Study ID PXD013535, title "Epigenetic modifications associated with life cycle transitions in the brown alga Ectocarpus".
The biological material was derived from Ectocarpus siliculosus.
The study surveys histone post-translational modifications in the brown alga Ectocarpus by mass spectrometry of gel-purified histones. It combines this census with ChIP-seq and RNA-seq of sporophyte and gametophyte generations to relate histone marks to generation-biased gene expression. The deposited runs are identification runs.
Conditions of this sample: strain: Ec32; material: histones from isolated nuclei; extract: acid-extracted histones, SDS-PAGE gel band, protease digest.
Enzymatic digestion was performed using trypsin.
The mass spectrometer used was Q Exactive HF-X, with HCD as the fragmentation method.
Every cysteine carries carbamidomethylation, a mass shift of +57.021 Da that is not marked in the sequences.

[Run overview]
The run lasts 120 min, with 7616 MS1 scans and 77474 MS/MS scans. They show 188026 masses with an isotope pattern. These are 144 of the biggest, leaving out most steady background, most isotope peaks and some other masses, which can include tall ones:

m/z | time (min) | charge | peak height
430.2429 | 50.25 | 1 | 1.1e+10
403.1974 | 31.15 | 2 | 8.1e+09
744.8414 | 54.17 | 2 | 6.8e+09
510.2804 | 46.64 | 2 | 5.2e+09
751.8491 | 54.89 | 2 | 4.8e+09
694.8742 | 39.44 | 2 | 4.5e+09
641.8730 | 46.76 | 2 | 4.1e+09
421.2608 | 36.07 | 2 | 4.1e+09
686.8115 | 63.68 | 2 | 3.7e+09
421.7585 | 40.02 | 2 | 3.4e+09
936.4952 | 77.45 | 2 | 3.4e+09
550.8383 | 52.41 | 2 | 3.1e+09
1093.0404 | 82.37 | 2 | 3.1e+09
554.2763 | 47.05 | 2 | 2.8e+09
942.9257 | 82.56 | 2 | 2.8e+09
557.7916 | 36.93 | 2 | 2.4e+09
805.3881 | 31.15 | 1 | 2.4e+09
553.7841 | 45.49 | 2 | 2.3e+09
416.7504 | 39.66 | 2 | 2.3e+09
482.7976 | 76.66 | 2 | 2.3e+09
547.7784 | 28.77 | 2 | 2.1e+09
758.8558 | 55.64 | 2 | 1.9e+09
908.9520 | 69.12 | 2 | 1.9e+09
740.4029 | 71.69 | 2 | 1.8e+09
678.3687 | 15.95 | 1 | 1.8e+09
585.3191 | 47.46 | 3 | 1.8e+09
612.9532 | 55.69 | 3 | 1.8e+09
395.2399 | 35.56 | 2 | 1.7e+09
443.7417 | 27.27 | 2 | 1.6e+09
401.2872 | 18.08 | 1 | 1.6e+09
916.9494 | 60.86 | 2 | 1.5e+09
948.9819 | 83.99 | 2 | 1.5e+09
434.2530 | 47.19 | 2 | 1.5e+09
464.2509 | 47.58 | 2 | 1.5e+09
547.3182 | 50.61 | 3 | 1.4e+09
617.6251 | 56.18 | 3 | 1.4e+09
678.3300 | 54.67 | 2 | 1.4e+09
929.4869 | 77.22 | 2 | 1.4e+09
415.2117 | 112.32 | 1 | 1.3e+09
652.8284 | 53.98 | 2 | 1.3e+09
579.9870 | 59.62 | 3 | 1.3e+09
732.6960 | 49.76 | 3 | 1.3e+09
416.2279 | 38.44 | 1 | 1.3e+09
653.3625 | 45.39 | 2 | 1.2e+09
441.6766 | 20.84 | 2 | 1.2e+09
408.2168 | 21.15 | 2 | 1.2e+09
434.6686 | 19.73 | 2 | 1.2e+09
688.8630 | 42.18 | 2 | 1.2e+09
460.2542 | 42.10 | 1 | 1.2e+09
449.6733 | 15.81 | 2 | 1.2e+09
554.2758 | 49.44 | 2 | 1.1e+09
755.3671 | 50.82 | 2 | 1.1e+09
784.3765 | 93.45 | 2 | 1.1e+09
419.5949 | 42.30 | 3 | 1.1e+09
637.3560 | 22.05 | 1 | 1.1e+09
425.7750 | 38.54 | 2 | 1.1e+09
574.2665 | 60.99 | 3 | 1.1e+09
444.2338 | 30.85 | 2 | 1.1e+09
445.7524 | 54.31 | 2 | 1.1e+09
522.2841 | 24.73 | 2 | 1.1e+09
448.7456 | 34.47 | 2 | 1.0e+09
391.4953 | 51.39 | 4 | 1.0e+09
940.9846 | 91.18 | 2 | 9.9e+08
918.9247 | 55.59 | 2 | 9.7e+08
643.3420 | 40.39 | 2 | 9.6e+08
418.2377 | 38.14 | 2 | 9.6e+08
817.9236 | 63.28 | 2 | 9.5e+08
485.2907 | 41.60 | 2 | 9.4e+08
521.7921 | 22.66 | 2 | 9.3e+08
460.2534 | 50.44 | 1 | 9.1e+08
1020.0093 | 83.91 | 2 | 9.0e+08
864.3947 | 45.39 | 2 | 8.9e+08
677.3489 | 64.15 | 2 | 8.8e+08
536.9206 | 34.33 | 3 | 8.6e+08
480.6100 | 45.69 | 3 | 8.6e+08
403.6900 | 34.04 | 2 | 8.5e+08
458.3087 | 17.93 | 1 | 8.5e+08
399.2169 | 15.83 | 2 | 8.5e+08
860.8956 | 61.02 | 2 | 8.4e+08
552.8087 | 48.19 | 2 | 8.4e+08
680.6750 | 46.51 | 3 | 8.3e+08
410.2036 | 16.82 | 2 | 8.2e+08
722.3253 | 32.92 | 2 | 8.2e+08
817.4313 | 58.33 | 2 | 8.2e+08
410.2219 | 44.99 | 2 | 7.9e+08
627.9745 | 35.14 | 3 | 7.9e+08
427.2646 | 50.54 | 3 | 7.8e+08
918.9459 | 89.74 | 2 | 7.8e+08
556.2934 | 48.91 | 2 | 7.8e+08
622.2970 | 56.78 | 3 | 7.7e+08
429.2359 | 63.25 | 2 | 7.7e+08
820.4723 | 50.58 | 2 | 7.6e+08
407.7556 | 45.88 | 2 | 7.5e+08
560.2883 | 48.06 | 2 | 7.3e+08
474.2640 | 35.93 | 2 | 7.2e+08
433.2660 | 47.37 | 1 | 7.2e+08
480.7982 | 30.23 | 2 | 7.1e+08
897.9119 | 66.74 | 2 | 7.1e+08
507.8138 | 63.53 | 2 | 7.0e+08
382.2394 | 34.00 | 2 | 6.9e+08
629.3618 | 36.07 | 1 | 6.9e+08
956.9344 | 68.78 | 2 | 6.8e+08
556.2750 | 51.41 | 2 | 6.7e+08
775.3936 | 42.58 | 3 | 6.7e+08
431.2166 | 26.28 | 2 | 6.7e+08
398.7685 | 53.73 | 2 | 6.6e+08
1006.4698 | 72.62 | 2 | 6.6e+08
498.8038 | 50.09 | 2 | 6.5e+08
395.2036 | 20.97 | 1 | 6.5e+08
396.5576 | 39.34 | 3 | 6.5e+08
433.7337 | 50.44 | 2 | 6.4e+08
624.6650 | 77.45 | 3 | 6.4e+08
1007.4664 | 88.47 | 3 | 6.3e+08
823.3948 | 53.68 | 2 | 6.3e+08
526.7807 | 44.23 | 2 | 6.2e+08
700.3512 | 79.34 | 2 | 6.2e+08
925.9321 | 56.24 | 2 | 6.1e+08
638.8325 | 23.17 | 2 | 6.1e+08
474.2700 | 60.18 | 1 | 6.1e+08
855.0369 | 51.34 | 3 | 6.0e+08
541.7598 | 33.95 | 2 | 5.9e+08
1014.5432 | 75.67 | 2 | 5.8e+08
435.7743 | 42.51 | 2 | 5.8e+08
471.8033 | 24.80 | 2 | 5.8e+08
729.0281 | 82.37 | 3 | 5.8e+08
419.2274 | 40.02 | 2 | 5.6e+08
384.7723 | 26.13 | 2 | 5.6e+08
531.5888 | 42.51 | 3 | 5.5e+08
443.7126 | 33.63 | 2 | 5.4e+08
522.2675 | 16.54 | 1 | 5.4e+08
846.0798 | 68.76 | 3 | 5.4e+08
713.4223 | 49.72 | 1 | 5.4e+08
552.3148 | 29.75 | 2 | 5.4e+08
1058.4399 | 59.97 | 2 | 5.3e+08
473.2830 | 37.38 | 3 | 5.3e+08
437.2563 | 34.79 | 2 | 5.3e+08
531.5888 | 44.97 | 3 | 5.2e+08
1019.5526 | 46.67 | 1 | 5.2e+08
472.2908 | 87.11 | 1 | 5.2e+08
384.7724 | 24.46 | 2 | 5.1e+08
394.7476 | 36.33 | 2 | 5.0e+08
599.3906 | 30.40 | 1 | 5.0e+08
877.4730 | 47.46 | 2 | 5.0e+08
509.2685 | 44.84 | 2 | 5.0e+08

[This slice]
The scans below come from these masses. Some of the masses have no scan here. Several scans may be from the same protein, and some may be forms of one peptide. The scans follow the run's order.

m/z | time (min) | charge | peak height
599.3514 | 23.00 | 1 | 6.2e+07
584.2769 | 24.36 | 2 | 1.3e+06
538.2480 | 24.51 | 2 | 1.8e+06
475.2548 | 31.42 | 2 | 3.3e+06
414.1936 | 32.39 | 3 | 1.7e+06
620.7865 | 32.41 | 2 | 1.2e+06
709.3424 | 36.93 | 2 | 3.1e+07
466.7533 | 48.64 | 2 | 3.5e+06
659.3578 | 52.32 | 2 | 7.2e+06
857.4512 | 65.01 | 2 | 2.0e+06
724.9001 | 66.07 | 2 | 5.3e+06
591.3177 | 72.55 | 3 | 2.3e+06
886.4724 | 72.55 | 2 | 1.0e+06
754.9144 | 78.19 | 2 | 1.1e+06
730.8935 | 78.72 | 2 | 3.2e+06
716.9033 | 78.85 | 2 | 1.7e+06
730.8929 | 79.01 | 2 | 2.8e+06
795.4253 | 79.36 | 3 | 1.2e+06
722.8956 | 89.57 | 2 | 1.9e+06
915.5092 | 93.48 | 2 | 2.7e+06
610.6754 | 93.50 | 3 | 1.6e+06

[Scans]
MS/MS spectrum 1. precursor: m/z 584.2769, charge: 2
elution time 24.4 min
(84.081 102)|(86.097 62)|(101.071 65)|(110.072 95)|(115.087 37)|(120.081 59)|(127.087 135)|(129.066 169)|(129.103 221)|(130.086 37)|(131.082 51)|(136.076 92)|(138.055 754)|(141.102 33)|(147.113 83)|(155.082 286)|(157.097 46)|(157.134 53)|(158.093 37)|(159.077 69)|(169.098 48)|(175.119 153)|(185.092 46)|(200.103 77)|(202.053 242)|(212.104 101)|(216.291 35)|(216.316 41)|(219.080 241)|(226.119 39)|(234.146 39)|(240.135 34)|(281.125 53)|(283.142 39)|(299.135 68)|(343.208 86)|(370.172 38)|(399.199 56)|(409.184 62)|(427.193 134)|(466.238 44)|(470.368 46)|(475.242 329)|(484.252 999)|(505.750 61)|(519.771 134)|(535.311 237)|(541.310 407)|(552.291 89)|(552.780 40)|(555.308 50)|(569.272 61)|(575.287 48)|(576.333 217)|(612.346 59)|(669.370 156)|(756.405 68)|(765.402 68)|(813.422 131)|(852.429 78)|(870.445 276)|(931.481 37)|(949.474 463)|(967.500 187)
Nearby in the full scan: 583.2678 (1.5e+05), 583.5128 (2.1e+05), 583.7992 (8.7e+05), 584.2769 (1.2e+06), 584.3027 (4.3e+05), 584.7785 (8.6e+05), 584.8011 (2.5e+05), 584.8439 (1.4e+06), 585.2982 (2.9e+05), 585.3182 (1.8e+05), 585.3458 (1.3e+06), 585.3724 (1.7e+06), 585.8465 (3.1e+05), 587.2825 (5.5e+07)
Proposed peptide: AM(ox)PSGQAQFSK (confidence 0.99)
From: Eukaryotic translation initiation factor 3 subunit M (Esi_0073_0140, D7G6E6)
Ions assigned: 84.081: immonium K-NH3 | 101.071: immonium Q | 120.081: immonium F | 129.103: y1-H2O | 130.086: y1-NH3 | 147.113: y1 | 155.082: b2-CH4SO | 219.080: b2 | 234.146: y2 | 466.238: y9-H2O^2+ | 475.242: y9^2+ | 765.402: y7 | 852.429: y8 | 931.481: y9-H2O | 949.474: y9
Likely co-fragmented peptide: GAAPGGSGAPTPAR (2+, m/z 583.80): 129.066: b2 | 175.119: y1 | 200.103: b3 | 343.208: y3 | 541.310: y5 | 612.346: y6 | 669.370: y7 | 756.405: y8 | 813.422: y9 | 870.445: y10 | 967.500: y11

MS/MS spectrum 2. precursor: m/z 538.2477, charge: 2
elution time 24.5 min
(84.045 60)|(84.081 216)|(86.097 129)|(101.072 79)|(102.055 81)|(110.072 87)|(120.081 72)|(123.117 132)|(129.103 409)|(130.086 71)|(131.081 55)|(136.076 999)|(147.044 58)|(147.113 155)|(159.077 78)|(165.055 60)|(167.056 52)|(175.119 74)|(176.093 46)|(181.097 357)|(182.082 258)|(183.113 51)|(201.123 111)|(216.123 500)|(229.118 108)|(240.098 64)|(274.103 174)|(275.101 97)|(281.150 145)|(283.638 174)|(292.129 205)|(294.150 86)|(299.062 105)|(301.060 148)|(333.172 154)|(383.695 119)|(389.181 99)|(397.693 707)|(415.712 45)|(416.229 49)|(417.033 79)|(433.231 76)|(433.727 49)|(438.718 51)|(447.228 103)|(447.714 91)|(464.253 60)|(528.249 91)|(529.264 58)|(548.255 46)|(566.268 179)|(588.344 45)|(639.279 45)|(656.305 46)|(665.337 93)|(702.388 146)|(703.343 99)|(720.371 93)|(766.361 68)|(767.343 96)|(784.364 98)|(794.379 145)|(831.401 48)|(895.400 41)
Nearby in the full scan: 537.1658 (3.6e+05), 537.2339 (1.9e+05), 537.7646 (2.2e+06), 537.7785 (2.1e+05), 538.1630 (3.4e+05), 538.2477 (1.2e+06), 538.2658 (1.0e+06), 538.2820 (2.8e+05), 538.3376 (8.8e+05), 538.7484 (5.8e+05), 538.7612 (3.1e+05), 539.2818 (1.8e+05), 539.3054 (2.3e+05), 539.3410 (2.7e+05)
Proposed peptide: YQQQSFM(ox)K (confidence 0.99)
From: Eukaryotic translation initiation factor 3 subunit M (Esi_0073_0140, D7G6E6)
Ions assigned: 84.045: immonium Q-NH3 | 84.081: immonium K-NH3 | 101.072: immonium Q | 120.081: immonium F | 129.103: y1-H2O | 130.086: y1-NH3 | 136.076: immonium Y | 147.113: y1 | 275.101: b2-NH3 | 292.129: b2 | 294.150: y2 | 447.714: y7-H2O^2+ | 464.253: y4-CH4SO | 528.249: y4 | 548.255: b4 | 639.279: y5-NH3 | 656.305: y5 | 720.371: y6-CH4SO | 766.361: y6-H2O | 767.343: y6-NH3 | 784.364: y6 | 895.400: y7-NH3

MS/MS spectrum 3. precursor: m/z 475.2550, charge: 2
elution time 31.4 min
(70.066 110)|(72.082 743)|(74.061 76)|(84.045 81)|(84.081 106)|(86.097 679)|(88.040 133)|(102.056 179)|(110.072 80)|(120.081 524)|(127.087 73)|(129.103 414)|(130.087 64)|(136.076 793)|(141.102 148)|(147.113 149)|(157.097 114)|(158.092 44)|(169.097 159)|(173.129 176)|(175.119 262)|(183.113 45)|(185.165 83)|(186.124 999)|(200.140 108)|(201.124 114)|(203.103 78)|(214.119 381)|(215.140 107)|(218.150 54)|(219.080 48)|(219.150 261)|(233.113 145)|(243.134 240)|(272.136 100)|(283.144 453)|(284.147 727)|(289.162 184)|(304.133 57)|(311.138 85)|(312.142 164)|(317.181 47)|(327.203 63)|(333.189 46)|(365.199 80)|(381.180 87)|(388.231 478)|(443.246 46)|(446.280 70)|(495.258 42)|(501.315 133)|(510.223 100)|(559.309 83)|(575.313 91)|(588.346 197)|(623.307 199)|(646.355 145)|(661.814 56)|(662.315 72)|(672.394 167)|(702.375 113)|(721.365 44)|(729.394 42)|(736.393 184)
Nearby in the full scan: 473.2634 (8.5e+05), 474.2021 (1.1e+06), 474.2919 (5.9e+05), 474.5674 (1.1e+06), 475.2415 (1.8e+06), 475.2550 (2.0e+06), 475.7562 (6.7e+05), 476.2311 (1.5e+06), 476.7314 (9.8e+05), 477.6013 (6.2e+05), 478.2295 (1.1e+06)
Proposed peptide: NVILEM(ox)SK (confidence 0.99)
From: Eukaryotic translation initiation factor 3 subunit M (Esi_0073_0140, D7G6E6)
Ions assigned: 72.082: immonium V | 84.045: immonium E-H2O | 84.081: immonium K-NH3 | 86.097: immonium L/I | 102.056: immonium E | 129.103: y1-H2O | 130.087: y1-NH3 | 147.113: y1 | 186.124: a2 | 214.119: b2 | 317.181: y3-CH4SO | 327.203: b3 | 381.180: y3 | 510.223: y4 | 559.309: y5-CH4SO | 623.307: y5 | 672.394: y6-CH4SO | 736.393: y6

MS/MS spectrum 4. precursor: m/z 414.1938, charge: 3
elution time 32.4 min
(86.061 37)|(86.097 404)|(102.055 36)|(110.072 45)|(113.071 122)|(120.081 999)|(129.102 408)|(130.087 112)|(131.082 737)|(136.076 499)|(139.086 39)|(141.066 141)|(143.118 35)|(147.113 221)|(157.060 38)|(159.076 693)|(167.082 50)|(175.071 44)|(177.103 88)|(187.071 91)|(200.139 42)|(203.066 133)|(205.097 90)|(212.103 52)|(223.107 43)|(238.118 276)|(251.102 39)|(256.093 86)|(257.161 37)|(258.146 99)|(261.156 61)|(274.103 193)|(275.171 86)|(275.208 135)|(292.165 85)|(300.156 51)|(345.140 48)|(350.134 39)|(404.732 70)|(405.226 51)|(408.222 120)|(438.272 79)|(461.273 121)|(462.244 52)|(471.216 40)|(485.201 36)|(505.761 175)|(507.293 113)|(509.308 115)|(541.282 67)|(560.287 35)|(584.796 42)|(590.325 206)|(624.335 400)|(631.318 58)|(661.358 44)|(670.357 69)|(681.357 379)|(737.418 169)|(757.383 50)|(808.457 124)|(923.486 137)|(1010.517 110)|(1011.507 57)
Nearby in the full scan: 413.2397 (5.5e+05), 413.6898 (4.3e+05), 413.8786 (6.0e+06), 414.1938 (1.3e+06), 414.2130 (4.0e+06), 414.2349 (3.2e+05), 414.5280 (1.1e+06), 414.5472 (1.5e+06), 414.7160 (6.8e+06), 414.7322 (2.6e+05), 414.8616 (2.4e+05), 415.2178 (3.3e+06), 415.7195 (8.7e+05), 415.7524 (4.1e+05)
Proposed peptide: LGEYM(ox)AFHEK (confidence 0.90)
From: Eukaryotic translation initiation factor 3 subunit M (Esi_0073_0140, D7G6E6)
Ions assigned: 86.097: immonium L/I | 102.055: immonium E | 110.072: immonium H | 120.081: immonium F | 129.102: y1-H2O | 130.087: y1-NH3 | 136.076: immonium Y | 143.118: a2 | 147.113: y1 | 258.146: y2-H2O | 300.156: b3 | 350.134: internal GEY | 471.216: y7^2+ | 560.287: y4 | 631.318: y5
Likely co-fragmented peptide: ASYVFNK (2+, m/z 414.72): 159.076: b2 | 261.156: y2 | 408.222: y3 | 507.293: y4 | 670.357: y5 | 757.383: y6

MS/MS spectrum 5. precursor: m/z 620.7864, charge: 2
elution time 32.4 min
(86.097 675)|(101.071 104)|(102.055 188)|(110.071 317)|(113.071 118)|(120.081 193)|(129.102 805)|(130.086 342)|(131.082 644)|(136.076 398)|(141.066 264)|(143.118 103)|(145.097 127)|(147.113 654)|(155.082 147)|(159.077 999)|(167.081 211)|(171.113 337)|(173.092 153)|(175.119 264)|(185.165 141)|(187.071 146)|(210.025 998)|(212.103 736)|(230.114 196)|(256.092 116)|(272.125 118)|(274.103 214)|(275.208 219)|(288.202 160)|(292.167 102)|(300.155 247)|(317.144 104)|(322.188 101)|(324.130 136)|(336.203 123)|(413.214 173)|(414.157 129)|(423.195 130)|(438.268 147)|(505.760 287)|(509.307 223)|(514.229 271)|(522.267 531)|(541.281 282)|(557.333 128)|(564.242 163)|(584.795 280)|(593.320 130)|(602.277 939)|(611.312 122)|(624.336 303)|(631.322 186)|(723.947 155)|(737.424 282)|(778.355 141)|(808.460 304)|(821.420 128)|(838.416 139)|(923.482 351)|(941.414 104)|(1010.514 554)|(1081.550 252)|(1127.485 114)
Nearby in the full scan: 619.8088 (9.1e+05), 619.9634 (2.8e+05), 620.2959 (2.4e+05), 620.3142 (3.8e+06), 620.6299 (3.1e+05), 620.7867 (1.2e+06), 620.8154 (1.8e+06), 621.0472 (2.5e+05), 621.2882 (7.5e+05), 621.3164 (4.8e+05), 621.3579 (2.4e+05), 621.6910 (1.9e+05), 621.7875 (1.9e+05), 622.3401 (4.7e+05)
Same neutral mass as scan 4, at another charge and at about the same time. The peaks in common include scan 4's b3, y1 and y5.
Proposed peptide: LGEYM(ox)AFHEK (confidence 0.99)
From: Eukaryotic translation initiation factor 3 subunit M (Esi_0073_0140, D7G6E6)
Ions assigned: 86.097: immonium L/I | 102.055: immonium E | 110.071: immonium H | 120.081: immonium F | 129.102: y1-H2O | 130.086: y1-NH3 | 136.076: immonium Y | 143.118: a2 | 147.113: y1 | 171.113: b2 | 300.155: b3 | 413.214: y3 | 564.242: y9^2+ | 631.322: y5 | 778.355: y6 | 941.414: y7 | 1127.485: y9

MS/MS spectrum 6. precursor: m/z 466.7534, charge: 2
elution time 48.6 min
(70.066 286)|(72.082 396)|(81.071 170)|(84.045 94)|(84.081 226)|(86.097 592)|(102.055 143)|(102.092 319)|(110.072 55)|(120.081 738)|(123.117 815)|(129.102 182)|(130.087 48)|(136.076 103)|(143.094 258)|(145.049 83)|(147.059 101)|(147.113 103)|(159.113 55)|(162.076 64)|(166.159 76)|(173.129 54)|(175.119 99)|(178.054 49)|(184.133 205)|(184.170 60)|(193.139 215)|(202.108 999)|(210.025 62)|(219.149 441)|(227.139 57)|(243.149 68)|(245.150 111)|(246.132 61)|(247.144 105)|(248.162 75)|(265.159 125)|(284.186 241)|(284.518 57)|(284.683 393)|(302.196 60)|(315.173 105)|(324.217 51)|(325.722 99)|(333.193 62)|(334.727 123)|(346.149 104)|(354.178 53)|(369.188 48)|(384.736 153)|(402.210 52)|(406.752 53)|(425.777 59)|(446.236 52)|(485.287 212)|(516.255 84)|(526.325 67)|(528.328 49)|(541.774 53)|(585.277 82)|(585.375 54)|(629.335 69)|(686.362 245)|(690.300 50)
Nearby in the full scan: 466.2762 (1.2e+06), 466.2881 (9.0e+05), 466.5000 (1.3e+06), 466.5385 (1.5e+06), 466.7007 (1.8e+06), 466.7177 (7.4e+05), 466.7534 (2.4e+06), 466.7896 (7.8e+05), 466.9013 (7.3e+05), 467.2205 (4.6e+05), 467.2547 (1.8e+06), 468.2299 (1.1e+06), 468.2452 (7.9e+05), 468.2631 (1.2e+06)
Proposed peptide: VFGPAQWK (confidence 0.98)
From: Eukaryotic translation initiation factor 3 subunit M (Esi_0073_0140, D7G6E6)
Ions assigned: 70.066: immonium P | 72.082: immonium V | 84.045: immonium Q-NH3 | 84.081: immonium K-NH3 | 120.081: immonium F | 129.102: y1-H2O | 130.087: y1-NH3 | 147.113: y1 | 219.149: a2 | 247.144: b2 | 315.173: y5^2+ | 333.193: y2 | 354.178: internal GPAQ | 629.335: y5 | 686.362: y6

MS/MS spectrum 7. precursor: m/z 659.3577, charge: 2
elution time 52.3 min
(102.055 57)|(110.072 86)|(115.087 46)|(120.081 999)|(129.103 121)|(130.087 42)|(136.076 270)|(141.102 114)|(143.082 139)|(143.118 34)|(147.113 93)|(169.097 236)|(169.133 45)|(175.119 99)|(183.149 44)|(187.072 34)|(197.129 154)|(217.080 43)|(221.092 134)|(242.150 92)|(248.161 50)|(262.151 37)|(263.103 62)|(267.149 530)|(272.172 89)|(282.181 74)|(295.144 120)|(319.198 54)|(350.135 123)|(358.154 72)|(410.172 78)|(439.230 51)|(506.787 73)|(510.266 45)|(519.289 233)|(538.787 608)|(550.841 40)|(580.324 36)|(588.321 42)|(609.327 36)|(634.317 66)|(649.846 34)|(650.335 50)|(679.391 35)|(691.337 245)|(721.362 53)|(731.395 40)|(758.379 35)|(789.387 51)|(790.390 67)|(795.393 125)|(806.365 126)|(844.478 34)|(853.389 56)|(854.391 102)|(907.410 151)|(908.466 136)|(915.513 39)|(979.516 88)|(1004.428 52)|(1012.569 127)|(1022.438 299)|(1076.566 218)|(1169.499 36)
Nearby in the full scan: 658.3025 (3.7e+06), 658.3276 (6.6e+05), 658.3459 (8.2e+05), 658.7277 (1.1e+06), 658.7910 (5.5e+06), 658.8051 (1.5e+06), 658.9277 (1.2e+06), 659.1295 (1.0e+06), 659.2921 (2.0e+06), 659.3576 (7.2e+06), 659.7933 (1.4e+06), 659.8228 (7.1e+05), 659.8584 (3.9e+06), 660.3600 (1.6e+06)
Proposed peptide: AAVPALSM(ox)EIATK (confidence 0.99)
From: Eukaryotic translation initiation factor 3 subunit M (Esi_0073_0140, D7G6E6)
Ions assigned: 102.055: immonium E | 115.087: a2 | 129.103: y1-H2O | 130.087: y1-NH3 | 143.082: b2 | 147.113: y1 | 242.150: b3 | 248.161: y2 | 282.181: internal PAL | 319.198: y3 | 506.787: y10-CH4SO^2+ | 538.787: y10^2+ | 588.321: y11^2+ | 691.337: y6-NH3 | 731.395: y7-CH4SO | 795.393: y7 | 844.478: y8-CH4SO | 915.513: y9-CH4SO | 979.516: y9 | 1012.569: y10-CH4SO | 1076.566: y10

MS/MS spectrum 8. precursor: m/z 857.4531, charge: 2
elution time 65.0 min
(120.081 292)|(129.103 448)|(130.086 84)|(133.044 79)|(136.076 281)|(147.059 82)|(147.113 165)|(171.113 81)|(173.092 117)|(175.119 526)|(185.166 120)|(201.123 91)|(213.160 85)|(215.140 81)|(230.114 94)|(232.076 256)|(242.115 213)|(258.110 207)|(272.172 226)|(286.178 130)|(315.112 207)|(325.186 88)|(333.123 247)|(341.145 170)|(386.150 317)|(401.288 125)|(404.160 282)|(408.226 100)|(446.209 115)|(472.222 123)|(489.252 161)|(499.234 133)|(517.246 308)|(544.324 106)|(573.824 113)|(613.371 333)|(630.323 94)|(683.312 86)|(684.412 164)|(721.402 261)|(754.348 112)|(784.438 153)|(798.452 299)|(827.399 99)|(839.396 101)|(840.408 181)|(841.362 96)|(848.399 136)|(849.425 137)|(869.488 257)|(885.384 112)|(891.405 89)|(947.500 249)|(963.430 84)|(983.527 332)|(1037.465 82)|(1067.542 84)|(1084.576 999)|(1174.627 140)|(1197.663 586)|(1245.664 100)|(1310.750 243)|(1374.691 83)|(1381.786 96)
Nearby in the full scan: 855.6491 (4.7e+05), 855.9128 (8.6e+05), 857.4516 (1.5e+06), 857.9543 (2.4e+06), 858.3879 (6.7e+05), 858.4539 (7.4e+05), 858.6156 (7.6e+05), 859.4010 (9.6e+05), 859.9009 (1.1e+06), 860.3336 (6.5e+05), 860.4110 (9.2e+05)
Proposed peptide: ACTALITNANAPDLIR (confidence 0.99)
From: Eukaryotic translation initiation factor 3 subunit M (Esi_0073_0140, D7G6E6)
Ions assigned: 133.044: immonium C(cam) | 173.092: internal TA | 175.119: y1 | 215.140: internal IT | 232.076: b2 | 286.178: internal TAL | 315.112: b3-H2O | 333.123: b3 | 386.150: b4-H2O | 401.288: y3 | 404.160: b4 | 446.209: internal CTAL | 489.252: a5 | 499.234: b5-H2O | 517.246: b5 | 613.371: y5 | 630.323: b6 | 684.412: y6 | 798.452: y7 | 827.399: b8-H2O | 869.488: y8 | 983.527: y9 | 1067.542: y10-NH3 | 1084.576: y10 | 1197.663: y11 | 1310.750: y12 | 1381.786: y13

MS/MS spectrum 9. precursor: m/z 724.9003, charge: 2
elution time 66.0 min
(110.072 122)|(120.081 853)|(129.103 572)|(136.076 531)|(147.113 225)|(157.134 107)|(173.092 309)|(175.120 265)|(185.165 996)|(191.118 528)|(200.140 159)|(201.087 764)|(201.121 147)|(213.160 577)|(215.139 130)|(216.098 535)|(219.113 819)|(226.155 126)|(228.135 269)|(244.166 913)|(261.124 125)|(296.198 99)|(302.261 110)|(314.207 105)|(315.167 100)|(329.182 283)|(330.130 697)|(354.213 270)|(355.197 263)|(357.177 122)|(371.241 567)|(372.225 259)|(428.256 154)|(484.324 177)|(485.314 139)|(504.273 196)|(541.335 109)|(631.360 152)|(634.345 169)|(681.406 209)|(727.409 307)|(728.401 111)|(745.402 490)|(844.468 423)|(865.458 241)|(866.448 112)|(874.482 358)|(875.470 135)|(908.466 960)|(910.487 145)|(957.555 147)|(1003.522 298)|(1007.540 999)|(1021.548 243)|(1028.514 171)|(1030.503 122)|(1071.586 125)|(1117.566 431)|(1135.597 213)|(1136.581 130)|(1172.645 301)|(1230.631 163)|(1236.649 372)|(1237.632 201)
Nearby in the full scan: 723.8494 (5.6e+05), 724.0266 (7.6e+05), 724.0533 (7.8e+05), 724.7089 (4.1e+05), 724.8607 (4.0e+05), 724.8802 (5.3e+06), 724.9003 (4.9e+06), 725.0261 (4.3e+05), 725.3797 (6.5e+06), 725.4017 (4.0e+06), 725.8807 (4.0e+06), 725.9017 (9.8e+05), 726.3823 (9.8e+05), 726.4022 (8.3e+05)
Proposed peptide: LVTNLYNM(ox)LPVR (confidence 0.99)
From: Eukaryotic translation initiation factor 3 subunit M (Esi_0073_0140, D7G6E6)
Ions assigned: 136.076: immonium Y | 175.120: y1 | 185.165: a2 | 213.160: b2 | 296.198: b3-H2O | 314.207: b3 | 315.167: internal VTN | 329.182: internal TNL | 354.213: y3-NH3 | 371.241: y3 | 428.256: b4 | 484.324: y4 | 541.335: b5 | 631.360: y5 | 681.406: y6-CH4SO | 745.402: y6 | 844.468: y7-CH4SO | 908.466: y7 | 957.555: y8-CH4SO | 1021.548: y8 | 1135.597: y9 | 1172.645: y10-CH4SO | 1236.649: y10
Likely co-fragmented peptide: FALNEFNQIQPK (2+, m/z 724.88): 147.113: y1 | 219.113: b2 | 244.166: y2 | 372.225: y3 | 727.409: y6 | 874.482: y7 | 1003.522: y8 | 1117.566: y9

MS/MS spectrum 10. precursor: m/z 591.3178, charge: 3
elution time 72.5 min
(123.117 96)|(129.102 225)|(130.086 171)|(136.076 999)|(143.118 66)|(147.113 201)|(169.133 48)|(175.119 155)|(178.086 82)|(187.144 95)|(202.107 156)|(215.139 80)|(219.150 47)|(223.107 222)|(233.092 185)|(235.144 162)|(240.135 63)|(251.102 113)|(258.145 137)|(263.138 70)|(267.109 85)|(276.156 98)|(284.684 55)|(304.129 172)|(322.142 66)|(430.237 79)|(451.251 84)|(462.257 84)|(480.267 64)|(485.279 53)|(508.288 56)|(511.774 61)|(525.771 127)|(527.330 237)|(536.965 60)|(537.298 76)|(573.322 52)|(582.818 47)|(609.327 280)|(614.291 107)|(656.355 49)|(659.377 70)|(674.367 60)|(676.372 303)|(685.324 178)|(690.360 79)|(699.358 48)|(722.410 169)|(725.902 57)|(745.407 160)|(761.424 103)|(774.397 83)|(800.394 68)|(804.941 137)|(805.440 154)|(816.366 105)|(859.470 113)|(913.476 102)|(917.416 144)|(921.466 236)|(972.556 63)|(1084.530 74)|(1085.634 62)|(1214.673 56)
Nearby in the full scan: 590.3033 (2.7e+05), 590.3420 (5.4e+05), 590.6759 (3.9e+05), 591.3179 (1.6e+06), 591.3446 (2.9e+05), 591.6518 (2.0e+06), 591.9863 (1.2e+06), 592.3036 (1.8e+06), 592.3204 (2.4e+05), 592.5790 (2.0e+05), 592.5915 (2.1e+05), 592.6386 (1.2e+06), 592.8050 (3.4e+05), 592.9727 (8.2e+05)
Proposed peptide: YSAVHELLHIFSVEK (confidence 0.99)
From: Eukaryotic translation initiation factor 3 subunit M (Esi_0073_0140, D7G6E6)
Ions assigned: 129.102: y1-H2O | 130.086: y1-NH3 | 136.076: immonium Y | 147.113: y1 | 223.107: a2 | 233.092: b2-H2O | 251.102: b2 | 258.145: y2-H2O | 267.109: internal HE | 276.156: y2 | 304.129: b3-H2O | 322.142: b3 | 430.237: y7^2+ | 462.257: y4 | 525.771: b9^2+ | 536.965: y14^3+ | 537.298: y14^3+ isotope | 609.327: y5 | 676.372: y11^2+ | 690.360: b12-H2O^2+ | 699.358: b12^2+ | 722.410: y6 | 725.902: y12^2+ | 761.424: y13^2+ | 800.394: b7 | 804.941: y14^2+ | 805.440: y14^2+ isotope | 859.470: y7 | 913.476: b8 | 972.556: y8 | 1085.634: y9 | 1214.673: y10

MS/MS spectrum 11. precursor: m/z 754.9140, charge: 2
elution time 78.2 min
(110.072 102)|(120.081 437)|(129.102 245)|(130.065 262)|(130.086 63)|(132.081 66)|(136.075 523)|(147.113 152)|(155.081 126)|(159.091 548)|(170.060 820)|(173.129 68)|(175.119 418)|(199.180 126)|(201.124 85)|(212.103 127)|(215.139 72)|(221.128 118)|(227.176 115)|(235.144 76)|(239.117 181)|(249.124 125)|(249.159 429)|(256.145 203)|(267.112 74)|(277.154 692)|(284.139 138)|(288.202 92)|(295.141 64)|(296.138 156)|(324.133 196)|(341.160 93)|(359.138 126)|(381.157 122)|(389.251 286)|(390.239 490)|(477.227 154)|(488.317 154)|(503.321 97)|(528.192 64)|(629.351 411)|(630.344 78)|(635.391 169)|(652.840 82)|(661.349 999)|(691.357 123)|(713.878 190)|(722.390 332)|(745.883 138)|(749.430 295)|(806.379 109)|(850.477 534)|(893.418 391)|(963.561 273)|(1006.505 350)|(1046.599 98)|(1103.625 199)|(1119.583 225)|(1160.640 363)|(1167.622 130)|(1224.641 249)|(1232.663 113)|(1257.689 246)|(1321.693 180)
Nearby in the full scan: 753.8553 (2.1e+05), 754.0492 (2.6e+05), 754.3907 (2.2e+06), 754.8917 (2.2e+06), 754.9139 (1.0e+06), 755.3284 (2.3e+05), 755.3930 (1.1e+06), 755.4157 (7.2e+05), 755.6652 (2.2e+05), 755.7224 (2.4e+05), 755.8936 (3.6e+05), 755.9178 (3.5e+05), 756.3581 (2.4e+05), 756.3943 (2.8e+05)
Proposed peptide: LYLLISDTLGSEGK (confidence 0.99)
From: Eukaryotic translation initiation factor 3 subunit M (Esi_0073_0140, D7G6E6)
Ions assigned: 129.102: y1-H2O | 130.086: y1-NH3 | 136.075: immonium Y | 147.113: y1 | 249.159: a2 | 277.154: b2 | 390.239: b3 | 477.227: y5 | 503.321: b4 | 691.357: y7 | 806.379: y8 | 893.418: y9 | 1006.505: y10 | 1119.583: y11 | 1232.663: y12

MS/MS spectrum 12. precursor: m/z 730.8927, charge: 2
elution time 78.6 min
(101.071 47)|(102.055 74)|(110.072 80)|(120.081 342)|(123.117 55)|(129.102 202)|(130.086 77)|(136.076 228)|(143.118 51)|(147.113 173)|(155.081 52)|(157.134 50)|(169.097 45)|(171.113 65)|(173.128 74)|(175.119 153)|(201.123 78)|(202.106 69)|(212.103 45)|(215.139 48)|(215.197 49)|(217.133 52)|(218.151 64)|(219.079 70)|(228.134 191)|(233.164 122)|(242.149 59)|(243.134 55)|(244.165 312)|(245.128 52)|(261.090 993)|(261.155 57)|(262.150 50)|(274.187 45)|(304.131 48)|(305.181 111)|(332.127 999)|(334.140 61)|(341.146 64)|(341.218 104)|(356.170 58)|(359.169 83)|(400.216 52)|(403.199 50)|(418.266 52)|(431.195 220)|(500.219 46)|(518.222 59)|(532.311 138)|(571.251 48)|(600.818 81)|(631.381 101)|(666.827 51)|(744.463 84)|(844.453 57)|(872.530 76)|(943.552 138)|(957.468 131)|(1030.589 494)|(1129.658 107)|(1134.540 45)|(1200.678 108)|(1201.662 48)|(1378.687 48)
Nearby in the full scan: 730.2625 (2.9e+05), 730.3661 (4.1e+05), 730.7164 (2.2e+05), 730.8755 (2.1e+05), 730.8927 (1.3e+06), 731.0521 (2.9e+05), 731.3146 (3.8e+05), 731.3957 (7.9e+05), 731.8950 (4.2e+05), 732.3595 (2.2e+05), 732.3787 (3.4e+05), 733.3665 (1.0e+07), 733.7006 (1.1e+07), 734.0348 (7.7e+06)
Proposed peptide: (ac)-AM(ox)AVSAQLVNLSAK (confidence 0.99)
From: Eukaryotic translation initiation factor 3 subunit M (Esi_0073_0140, D7G6E6)
Ions assigned: 101.071: immonium Q | 129.102: y1-H2O | 130.086: y1-NH3 | 143.118: internal AV-CO | 147.113: y1 | 171.113: internal AV | 201.123: y2-NH3 | 218.151: y2 | 219.079: internal M(ox)A | 228.134: internal NL | 242.149: internal QL | 261.090: b2 | 304.131: a3 | 305.181: y3 | 332.127: b3 | 341.218: internal QLV | 400.216: internal SAQL | 403.199: a4 | 418.266: y4 | 431.195: b4 | 500.219: b5-H2O | 518.222: b5 | 532.311: y5 | 571.251: b6-H2O | 631.381: y6 | 744.463: y7 | 872.530: y8 | 943.552: y9 | 1030.589: y10 | 1129.658: y11

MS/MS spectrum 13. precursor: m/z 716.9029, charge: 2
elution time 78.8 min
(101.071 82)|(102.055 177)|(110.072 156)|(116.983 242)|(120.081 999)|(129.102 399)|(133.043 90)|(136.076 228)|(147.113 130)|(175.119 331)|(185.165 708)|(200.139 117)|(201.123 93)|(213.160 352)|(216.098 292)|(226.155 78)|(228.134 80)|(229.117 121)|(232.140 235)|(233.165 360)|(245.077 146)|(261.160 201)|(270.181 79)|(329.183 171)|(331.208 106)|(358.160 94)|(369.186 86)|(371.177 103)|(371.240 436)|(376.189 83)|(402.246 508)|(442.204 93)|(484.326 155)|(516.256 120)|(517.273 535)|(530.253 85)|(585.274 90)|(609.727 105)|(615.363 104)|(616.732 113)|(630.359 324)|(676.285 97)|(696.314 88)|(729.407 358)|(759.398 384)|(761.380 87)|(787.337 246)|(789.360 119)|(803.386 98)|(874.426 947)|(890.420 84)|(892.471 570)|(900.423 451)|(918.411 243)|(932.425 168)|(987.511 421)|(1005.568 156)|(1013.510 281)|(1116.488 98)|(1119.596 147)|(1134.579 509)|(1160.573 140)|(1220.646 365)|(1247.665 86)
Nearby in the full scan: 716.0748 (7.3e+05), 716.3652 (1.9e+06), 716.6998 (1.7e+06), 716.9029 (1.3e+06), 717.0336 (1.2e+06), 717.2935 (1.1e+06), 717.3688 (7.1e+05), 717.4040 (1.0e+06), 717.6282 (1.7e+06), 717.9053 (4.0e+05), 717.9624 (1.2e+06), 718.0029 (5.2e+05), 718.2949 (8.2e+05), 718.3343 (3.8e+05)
Relative to scan 9, the neutral mass is about 15.99 Da lighter. The peaks in common include scan 9's b2, y1, y3 and y4. Shifted by that mass: that scan's y5 to 615.363, y6 to 729.407, y7 to 892.471, y9 to 1119.596, y10 to 1220.646.
Proposed peptide: LVTNLYNMLPVR (confidence 0.99)
From: Eukaryotic translation initiation factor 3 subunit M (Esi_0073_0140, D7G6E6)
Ions assigned: 136.076: immonium Y | 175.119: y1 | 185.165: a2 | 213.160: b2 | 371.240: y3 | 484.326: y4 | 615.363: y5 | 729.407: y6 | 892.471: y7 | 1119.596: y9 | 1220.646: y10
Likely co-fragmented peptide: AKENSPCIIFIDEIDAVGR (3+, m/z 716.37): 200.139: b2 | 232.140: y2 | 329.183: b3 | 331.208: y3 | 402.246: y4 | 517.273: y5 | 630.359: y6 | 759.398: y7 | 787.337: b7 | 874.426: y8 | 900.423: b8 | 987.511: y9 | 1013.510: b9 | 1134.579: y10 | 1160.573: b10 | 1247.665: y11

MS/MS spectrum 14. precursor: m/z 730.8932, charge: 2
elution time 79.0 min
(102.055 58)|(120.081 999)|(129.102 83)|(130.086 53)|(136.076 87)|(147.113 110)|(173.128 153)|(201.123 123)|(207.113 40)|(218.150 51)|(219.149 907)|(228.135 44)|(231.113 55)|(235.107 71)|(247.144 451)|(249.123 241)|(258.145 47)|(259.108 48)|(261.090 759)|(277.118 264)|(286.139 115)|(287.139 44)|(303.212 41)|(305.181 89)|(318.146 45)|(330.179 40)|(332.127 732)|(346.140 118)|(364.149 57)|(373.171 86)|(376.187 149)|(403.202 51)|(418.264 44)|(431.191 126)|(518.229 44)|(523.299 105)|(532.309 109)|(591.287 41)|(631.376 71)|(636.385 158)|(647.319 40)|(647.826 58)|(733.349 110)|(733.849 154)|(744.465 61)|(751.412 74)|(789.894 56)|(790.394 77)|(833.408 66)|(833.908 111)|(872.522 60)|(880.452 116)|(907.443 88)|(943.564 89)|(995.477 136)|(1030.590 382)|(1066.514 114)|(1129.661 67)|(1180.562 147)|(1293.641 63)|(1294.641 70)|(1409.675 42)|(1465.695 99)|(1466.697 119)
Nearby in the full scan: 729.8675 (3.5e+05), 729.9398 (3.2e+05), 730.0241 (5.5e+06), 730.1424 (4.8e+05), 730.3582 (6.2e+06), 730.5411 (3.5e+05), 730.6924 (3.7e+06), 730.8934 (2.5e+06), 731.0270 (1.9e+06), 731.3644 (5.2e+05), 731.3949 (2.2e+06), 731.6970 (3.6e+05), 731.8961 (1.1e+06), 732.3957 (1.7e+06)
Same precursor as scan 12 and at about the same time. Recurring here: scan 12's y4, y5, y6, y7, y8, y9, y10 and y11.
Proposed peptide: (ac)-AM(ox)AVSAQLVNLSAK (confidence 0.99)
From: Eukaryotic translation initiation factor 3 subunit M (Esi_0073_0140, D7G6E6)
Ions assigned: 129.102: y1-H2O | 130.086: y1-NH3 | 147.113: y1 | 201.123: y2-NH3 | 218.150: y2 | 258.145: internal AVS | 261.090: b2 | 305.181: y3 | 318.146: internal M(ox)AV | 332.127: b3 | 403.202: a4 | 418.264: y4 | 431.191: b4 | 518.229: b5 | 532.309: y5 | 631.376: y6 | 744.465: y7 | 872.522: y8 | 943.564: y9 | 1030.590: y10 | 1129.661: y11
Likely co-fragmented peptide: VFEFSLGDLNADEDLGYRK (3+, m/z 730.02): 247.144: b2 | 303.212: y2 | 376.187: b3 | 523.299: y4 | 636.385: y5 | 751.412: y6 | 880.452: y7 | 995.477: y8 | 1066.514: y9 | 1180.562: y10 | 1293.641: y11 | 1465.695: y13

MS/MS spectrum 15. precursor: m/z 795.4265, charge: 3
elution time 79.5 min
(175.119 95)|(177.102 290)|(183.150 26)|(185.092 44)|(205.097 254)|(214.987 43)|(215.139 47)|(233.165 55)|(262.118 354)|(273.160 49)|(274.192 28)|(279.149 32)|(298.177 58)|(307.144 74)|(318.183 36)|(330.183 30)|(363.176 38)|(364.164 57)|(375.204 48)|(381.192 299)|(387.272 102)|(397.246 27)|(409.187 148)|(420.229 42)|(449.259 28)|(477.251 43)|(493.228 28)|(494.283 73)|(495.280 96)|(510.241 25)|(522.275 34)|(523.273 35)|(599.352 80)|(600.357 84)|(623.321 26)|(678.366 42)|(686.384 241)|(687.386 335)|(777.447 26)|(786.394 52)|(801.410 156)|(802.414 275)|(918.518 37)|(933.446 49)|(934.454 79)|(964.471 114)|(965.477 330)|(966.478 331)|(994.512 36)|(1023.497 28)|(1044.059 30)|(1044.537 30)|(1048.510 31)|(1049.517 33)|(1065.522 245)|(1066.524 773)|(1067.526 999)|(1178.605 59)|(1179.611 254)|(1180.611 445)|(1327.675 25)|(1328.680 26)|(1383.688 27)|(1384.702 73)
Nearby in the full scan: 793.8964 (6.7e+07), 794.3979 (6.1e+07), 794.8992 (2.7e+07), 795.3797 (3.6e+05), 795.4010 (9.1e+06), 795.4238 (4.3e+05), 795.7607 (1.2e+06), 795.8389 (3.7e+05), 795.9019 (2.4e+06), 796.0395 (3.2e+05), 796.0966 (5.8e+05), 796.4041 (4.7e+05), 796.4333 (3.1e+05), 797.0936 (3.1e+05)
Proposed peptide: SPIVSFTEQHNLLGMAAVTQLK (confidence 0.60); or anything else (confidence 0.40)
From: Eukaryotic translation initiation factor 3 subunit M (Esi_0073_0140, D7G6E6), if the peptide is right
Ions assigned: 185.092: b2 | 298.177: b3 | 397.246: b4 | 918.518: y9 | 994.512: y18^2+ | 1044.059: y19^2+
Likely co-fragmented peptide: GFGFITYDSPDIVR (2+, m/z 793.90): 175.119: y1 | 205.097: b2 | 262.118: b3 | 387.272: y3 | 409.187: b4 | 522.275: b5 | 599.352: y5 | 623.321: b6 | 686.384: y6 | 801.410: y7 | 964.471: y8 | 1065.522: y9 | 1178.605: y10

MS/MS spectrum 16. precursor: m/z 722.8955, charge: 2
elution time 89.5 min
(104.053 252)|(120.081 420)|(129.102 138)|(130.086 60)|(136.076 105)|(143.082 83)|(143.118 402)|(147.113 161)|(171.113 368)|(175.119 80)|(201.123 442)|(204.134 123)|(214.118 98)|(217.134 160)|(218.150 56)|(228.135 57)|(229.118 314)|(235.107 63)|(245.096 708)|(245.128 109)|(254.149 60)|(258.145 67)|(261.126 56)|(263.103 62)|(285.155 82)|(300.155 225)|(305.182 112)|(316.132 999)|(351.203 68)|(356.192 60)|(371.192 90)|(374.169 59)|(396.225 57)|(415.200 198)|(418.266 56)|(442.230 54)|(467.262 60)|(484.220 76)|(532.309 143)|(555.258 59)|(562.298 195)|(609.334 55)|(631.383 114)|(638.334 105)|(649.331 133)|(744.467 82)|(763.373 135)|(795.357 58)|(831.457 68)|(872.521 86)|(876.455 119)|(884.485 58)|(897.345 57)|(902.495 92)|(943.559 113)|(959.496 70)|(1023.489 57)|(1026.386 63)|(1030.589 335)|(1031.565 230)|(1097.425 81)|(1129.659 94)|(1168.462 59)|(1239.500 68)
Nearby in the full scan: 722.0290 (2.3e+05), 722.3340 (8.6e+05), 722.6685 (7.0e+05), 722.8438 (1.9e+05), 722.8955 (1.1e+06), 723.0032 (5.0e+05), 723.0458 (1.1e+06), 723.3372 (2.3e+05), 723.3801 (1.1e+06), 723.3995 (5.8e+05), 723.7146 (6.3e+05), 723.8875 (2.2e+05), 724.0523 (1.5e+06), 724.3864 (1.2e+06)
Compared with scan 12, the neutral mass is about 15.99 Da lighter. Shared peaks include scan 12's y4, y5, y6, y7, y8, y9, y10 and y11. Moved by the same mass: that scan's b2 to 245.096, b3 to 316.132, b4 to 415.200.
Proposed peptide: (ac)-AMAVSAQLVNLSAK (confidence 0.99)
From: Eukaryotic translation initiation factor 3 subunit M (Esi_0073_0140, D7G6E6)
Ions assigned: 104.053: immonium M | 129.102: y1-H2O | 130.086: y1-NH3 | 143.118: internal AV-CO | 147.113: y1 | 171.113: internal AV | 201.123: y2-NH3 | 214.118: internal VN | 218.150: y2 | 228.135: internal NL | 245.096: b2 | 258.145: internal AVS | 305.182: y3 | 316.132: b3 | 415.200: b4 | 418.266: y4 | 484.220: b5-H2O | 532.309: y5 | 555.258: b6-H2O | 631.383: y6 | 744.467: y7 | 872.521: y8 | 943.559: y9 | 1030.589: y10 | 1129.659: y11
Likely co-fragmented peptide: DLAAAAAAATVAAAEEDDDFEK (3+, m/z 722.34): 229.118: b2 | 300.155: b3 | 371.192: b4 | 442.230: b5 | 897.345: y7 | 1026.386: y8 | 1097.425: y9 | 1168.462: y10 | 1239.500: y11

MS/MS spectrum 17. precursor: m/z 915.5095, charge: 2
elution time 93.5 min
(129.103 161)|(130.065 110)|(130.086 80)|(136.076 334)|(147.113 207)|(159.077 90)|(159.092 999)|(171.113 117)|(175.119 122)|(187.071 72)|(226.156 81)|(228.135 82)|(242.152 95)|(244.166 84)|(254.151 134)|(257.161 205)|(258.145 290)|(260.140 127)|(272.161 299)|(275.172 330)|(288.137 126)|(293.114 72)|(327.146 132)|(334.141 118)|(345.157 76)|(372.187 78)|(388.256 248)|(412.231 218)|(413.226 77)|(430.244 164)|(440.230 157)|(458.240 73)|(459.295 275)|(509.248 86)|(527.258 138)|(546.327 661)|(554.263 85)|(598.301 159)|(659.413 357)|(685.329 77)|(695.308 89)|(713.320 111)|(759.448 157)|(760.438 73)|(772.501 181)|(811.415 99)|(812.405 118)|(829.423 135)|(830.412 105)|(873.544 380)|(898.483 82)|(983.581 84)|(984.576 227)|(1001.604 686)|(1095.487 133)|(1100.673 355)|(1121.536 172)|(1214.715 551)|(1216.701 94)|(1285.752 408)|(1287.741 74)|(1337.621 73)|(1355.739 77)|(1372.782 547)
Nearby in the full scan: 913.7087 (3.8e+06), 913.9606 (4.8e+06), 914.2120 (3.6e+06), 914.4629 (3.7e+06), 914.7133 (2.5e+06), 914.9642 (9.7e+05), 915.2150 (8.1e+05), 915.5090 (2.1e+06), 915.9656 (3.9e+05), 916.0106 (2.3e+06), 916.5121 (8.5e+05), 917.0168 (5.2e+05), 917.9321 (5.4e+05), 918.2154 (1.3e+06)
Proposed peptide: LGTWSANVQTLLSAIQK (confidence 0.99)
From: Eukaryotic translation initiation factor 3 subunit M (Esi_0073_0140, D7G6E6)
Ions assigned: 129.103: y1-H2O | 130.086: y1-NH3 | 147.113: y1 | 159.077: internal GT | 159.092: immonium W | 171.113: b2 | 228.135: internal VQ | 242.152: internal IQ | 244.166: a3 | 254.151: b3-H2O | 257.161: y2-H2O | 258.145: y2-NH3 | 260.140: internal TW-CO | 272.161: b3 | 275.172: y2 | 288.137: internal TW | 327.146: internal GTW-H2O | 345.157: internal GTW | 372.187: internal SANV | 388.256: y3 | 430.244: a4 | 440.230: b4-H2O | 458.240: b4 | 459.295: y4 | 527.258: b5-H2O | 546.327: y5 | 598.301: b6-H2O | 659.413: y6 | 713.320: b7-NH3 | 772.501: y7 | 811.415: b8-H2O | 812.405: b8-NH3 | 829.423: b8 | 873.544: y8 | 984.576: y9-NH3 | 1001.604: y9 | 1100.673: y10 | 1214.715: y11 | 1285.752: y12 | 1372.782: y13

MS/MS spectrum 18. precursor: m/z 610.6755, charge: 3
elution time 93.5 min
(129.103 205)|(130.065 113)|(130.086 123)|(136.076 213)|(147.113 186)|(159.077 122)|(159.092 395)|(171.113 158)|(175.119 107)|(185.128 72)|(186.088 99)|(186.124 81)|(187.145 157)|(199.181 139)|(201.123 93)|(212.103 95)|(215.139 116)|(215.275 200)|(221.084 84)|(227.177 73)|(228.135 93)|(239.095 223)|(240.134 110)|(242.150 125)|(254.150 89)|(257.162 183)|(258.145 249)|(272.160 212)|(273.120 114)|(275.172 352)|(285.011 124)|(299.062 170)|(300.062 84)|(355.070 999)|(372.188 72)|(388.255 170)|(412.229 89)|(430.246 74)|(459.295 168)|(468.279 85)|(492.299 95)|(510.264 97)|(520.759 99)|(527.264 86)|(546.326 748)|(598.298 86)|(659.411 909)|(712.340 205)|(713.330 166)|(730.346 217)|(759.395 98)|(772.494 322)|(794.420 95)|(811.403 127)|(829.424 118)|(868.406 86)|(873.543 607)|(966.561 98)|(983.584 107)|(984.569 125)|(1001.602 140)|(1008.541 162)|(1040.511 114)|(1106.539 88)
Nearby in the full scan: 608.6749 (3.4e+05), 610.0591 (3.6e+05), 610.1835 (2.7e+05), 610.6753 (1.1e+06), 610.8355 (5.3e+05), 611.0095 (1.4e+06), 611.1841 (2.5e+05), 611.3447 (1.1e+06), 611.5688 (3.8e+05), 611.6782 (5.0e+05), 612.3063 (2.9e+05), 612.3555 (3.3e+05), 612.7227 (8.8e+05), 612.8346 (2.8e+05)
The same neutral mass as scan 17, in a different charge state and at about the same time. The peaks in common include that scan's y2, y3, y4, y5, y6, y7, y8 and y9.
Proposed peptide: LGTWSANVQTLLSAIQK (confidence 0.99)
From: Eukaryotic translation initiation factor 3 subunit M (Esi_0073_0140, D7G6E6)
Ions assigned: 129.103: y1-H2O | 130.086: y1-NH3 | 147.113: y1 | 159.077: internal GT | 159.092: immonium W | 171.113: b2 | 185.128: internal AI | 186.088: internal AN | 187.145: internal TL-CO | 199.181: internal LL-CO | 201.123: internal LS | 215.139: internal TL | 227.177: internal LL | 228.135: internal VQ | 242.150: internal IQ | 254.150: b3-H2O | 257.162: y2-H2O | 258.145: y2-NH3 | 272.160: b3 | 273.120: internal SAN | 275.172: y2 | 372.188: internal SANV | 388.255: y3 | 459.295: y4 | 492.299: y9-H2O^2+ | 527.264: b5-H2O | 546.326: y5 | 598.298: b6-H2O | 659.411: y6 | 712.340: b7-H2O | 713.330: b7-NH3 | 772.494: y7 | 829.424: b8 | 873.543: y8 | 983.584: y9-H2O | 984.569: y9-NH3 | 1001.602: y9 | 1040.511: b10-H2O

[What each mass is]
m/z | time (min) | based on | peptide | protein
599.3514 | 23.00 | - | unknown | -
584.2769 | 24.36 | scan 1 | AM(ox)PSGQAQFSK | Eukaryotic translation initiation factor 3 subunit M (D7G6E6)
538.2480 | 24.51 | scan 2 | YQQQSFM(ox)K | Eukaryotic translation initiation factor 3 subunit M (D7G6E6)
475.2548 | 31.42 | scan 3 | NVILEM(ox)SK | Eukaryotic translation initiation factor 3 subunit M (D7G6E6)
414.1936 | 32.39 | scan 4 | LGEYM(ox)AFHEK | Eukaryotic translation initiation factor 3 subunit M (D7G6E6)
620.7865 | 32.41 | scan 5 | LGEYM(ox)AFHEK | Eukaryotic translation initiation factor 3 subunit M (D7G6E6)
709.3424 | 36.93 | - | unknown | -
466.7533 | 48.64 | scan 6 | VFGPAQWK | Eukaryotic translation initiation factor 3 subunit M (D7G6E6)
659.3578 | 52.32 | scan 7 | AAVPALSM(ox)EIATK | Eukaryotic translation initiation factor 3 subunit M (D7G6E6)
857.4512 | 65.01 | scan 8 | ACTALITNANAPDLIR | Eukaryotic translation initiation factor 3 subunit M (D7G6E6)
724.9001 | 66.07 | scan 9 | LVTNLYNM(ox)LPVR | Eukaryotic translation initiation factor 3 subunit M (D7G6E6)
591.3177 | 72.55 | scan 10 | YSAVHELLHIFSVEK | Eukaryotic translation initiation factor 3 subunit M (D7G6E6)
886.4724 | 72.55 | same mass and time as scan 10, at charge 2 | YSAVHELLHIFSVEK | Eukaryotic translation initiation factor 3 subunit M (D7G6E6)
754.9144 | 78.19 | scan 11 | LYLLISDTLGSEGK | Eukaryotic translation initiation factor 3 subunit M (D7G6E6)
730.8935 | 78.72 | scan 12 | (ac)-AM(ox)AVSAQLVNLSAK | Eukaryotic translation initiation factor 3 subunit M (D7G6E6)
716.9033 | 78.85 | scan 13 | LVTNLYNMLPVR | Eukaryotic translation initiation factor 3 subunit M (D7G6E6)
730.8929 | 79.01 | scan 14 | (ac)-AM(ox)AVSAQLVNLSAK | Eukaryotic translation initiation factor 3 subunit M (D7G6E6)
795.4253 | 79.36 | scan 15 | SPIVSFTEQHNLLGMAAVTQLK (uncertain) | Eukaryotic translation initiation factor 3 subunit M (D7G6E6), if the peptide is right
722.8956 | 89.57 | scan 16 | (ac)-AMAVSAQLVNLSAK | Eukaryotic translation initiation factor 3 subunit M (D7G6E6)
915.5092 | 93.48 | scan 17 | LGTWSANVQTLLSAIQK | Eukaryotic translation initiation factor 3 subunit M (D7G6E6)
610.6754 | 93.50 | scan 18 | LGTWSANVQTLLSAIQK | Eukaryotic translation initiation factor 3 subunit M (D7G6E6)

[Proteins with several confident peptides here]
- Scans 1, 2, 3, 4, 5, 6, 7, 8, 9, 10, 11, 12, 13, 14, 16, 17 and 18: 12 peptides of Eukaryotic translation initiation factor 3 subunit M (Esi_0073_0140, D7G6E6). These scans cover residues 2-15, 27-53, 60-67, 90-102, 117-128, 176-189, 255-279, 363-370, 376-392 and 397-404 of its 406 residues. Scan 15 may belong here too.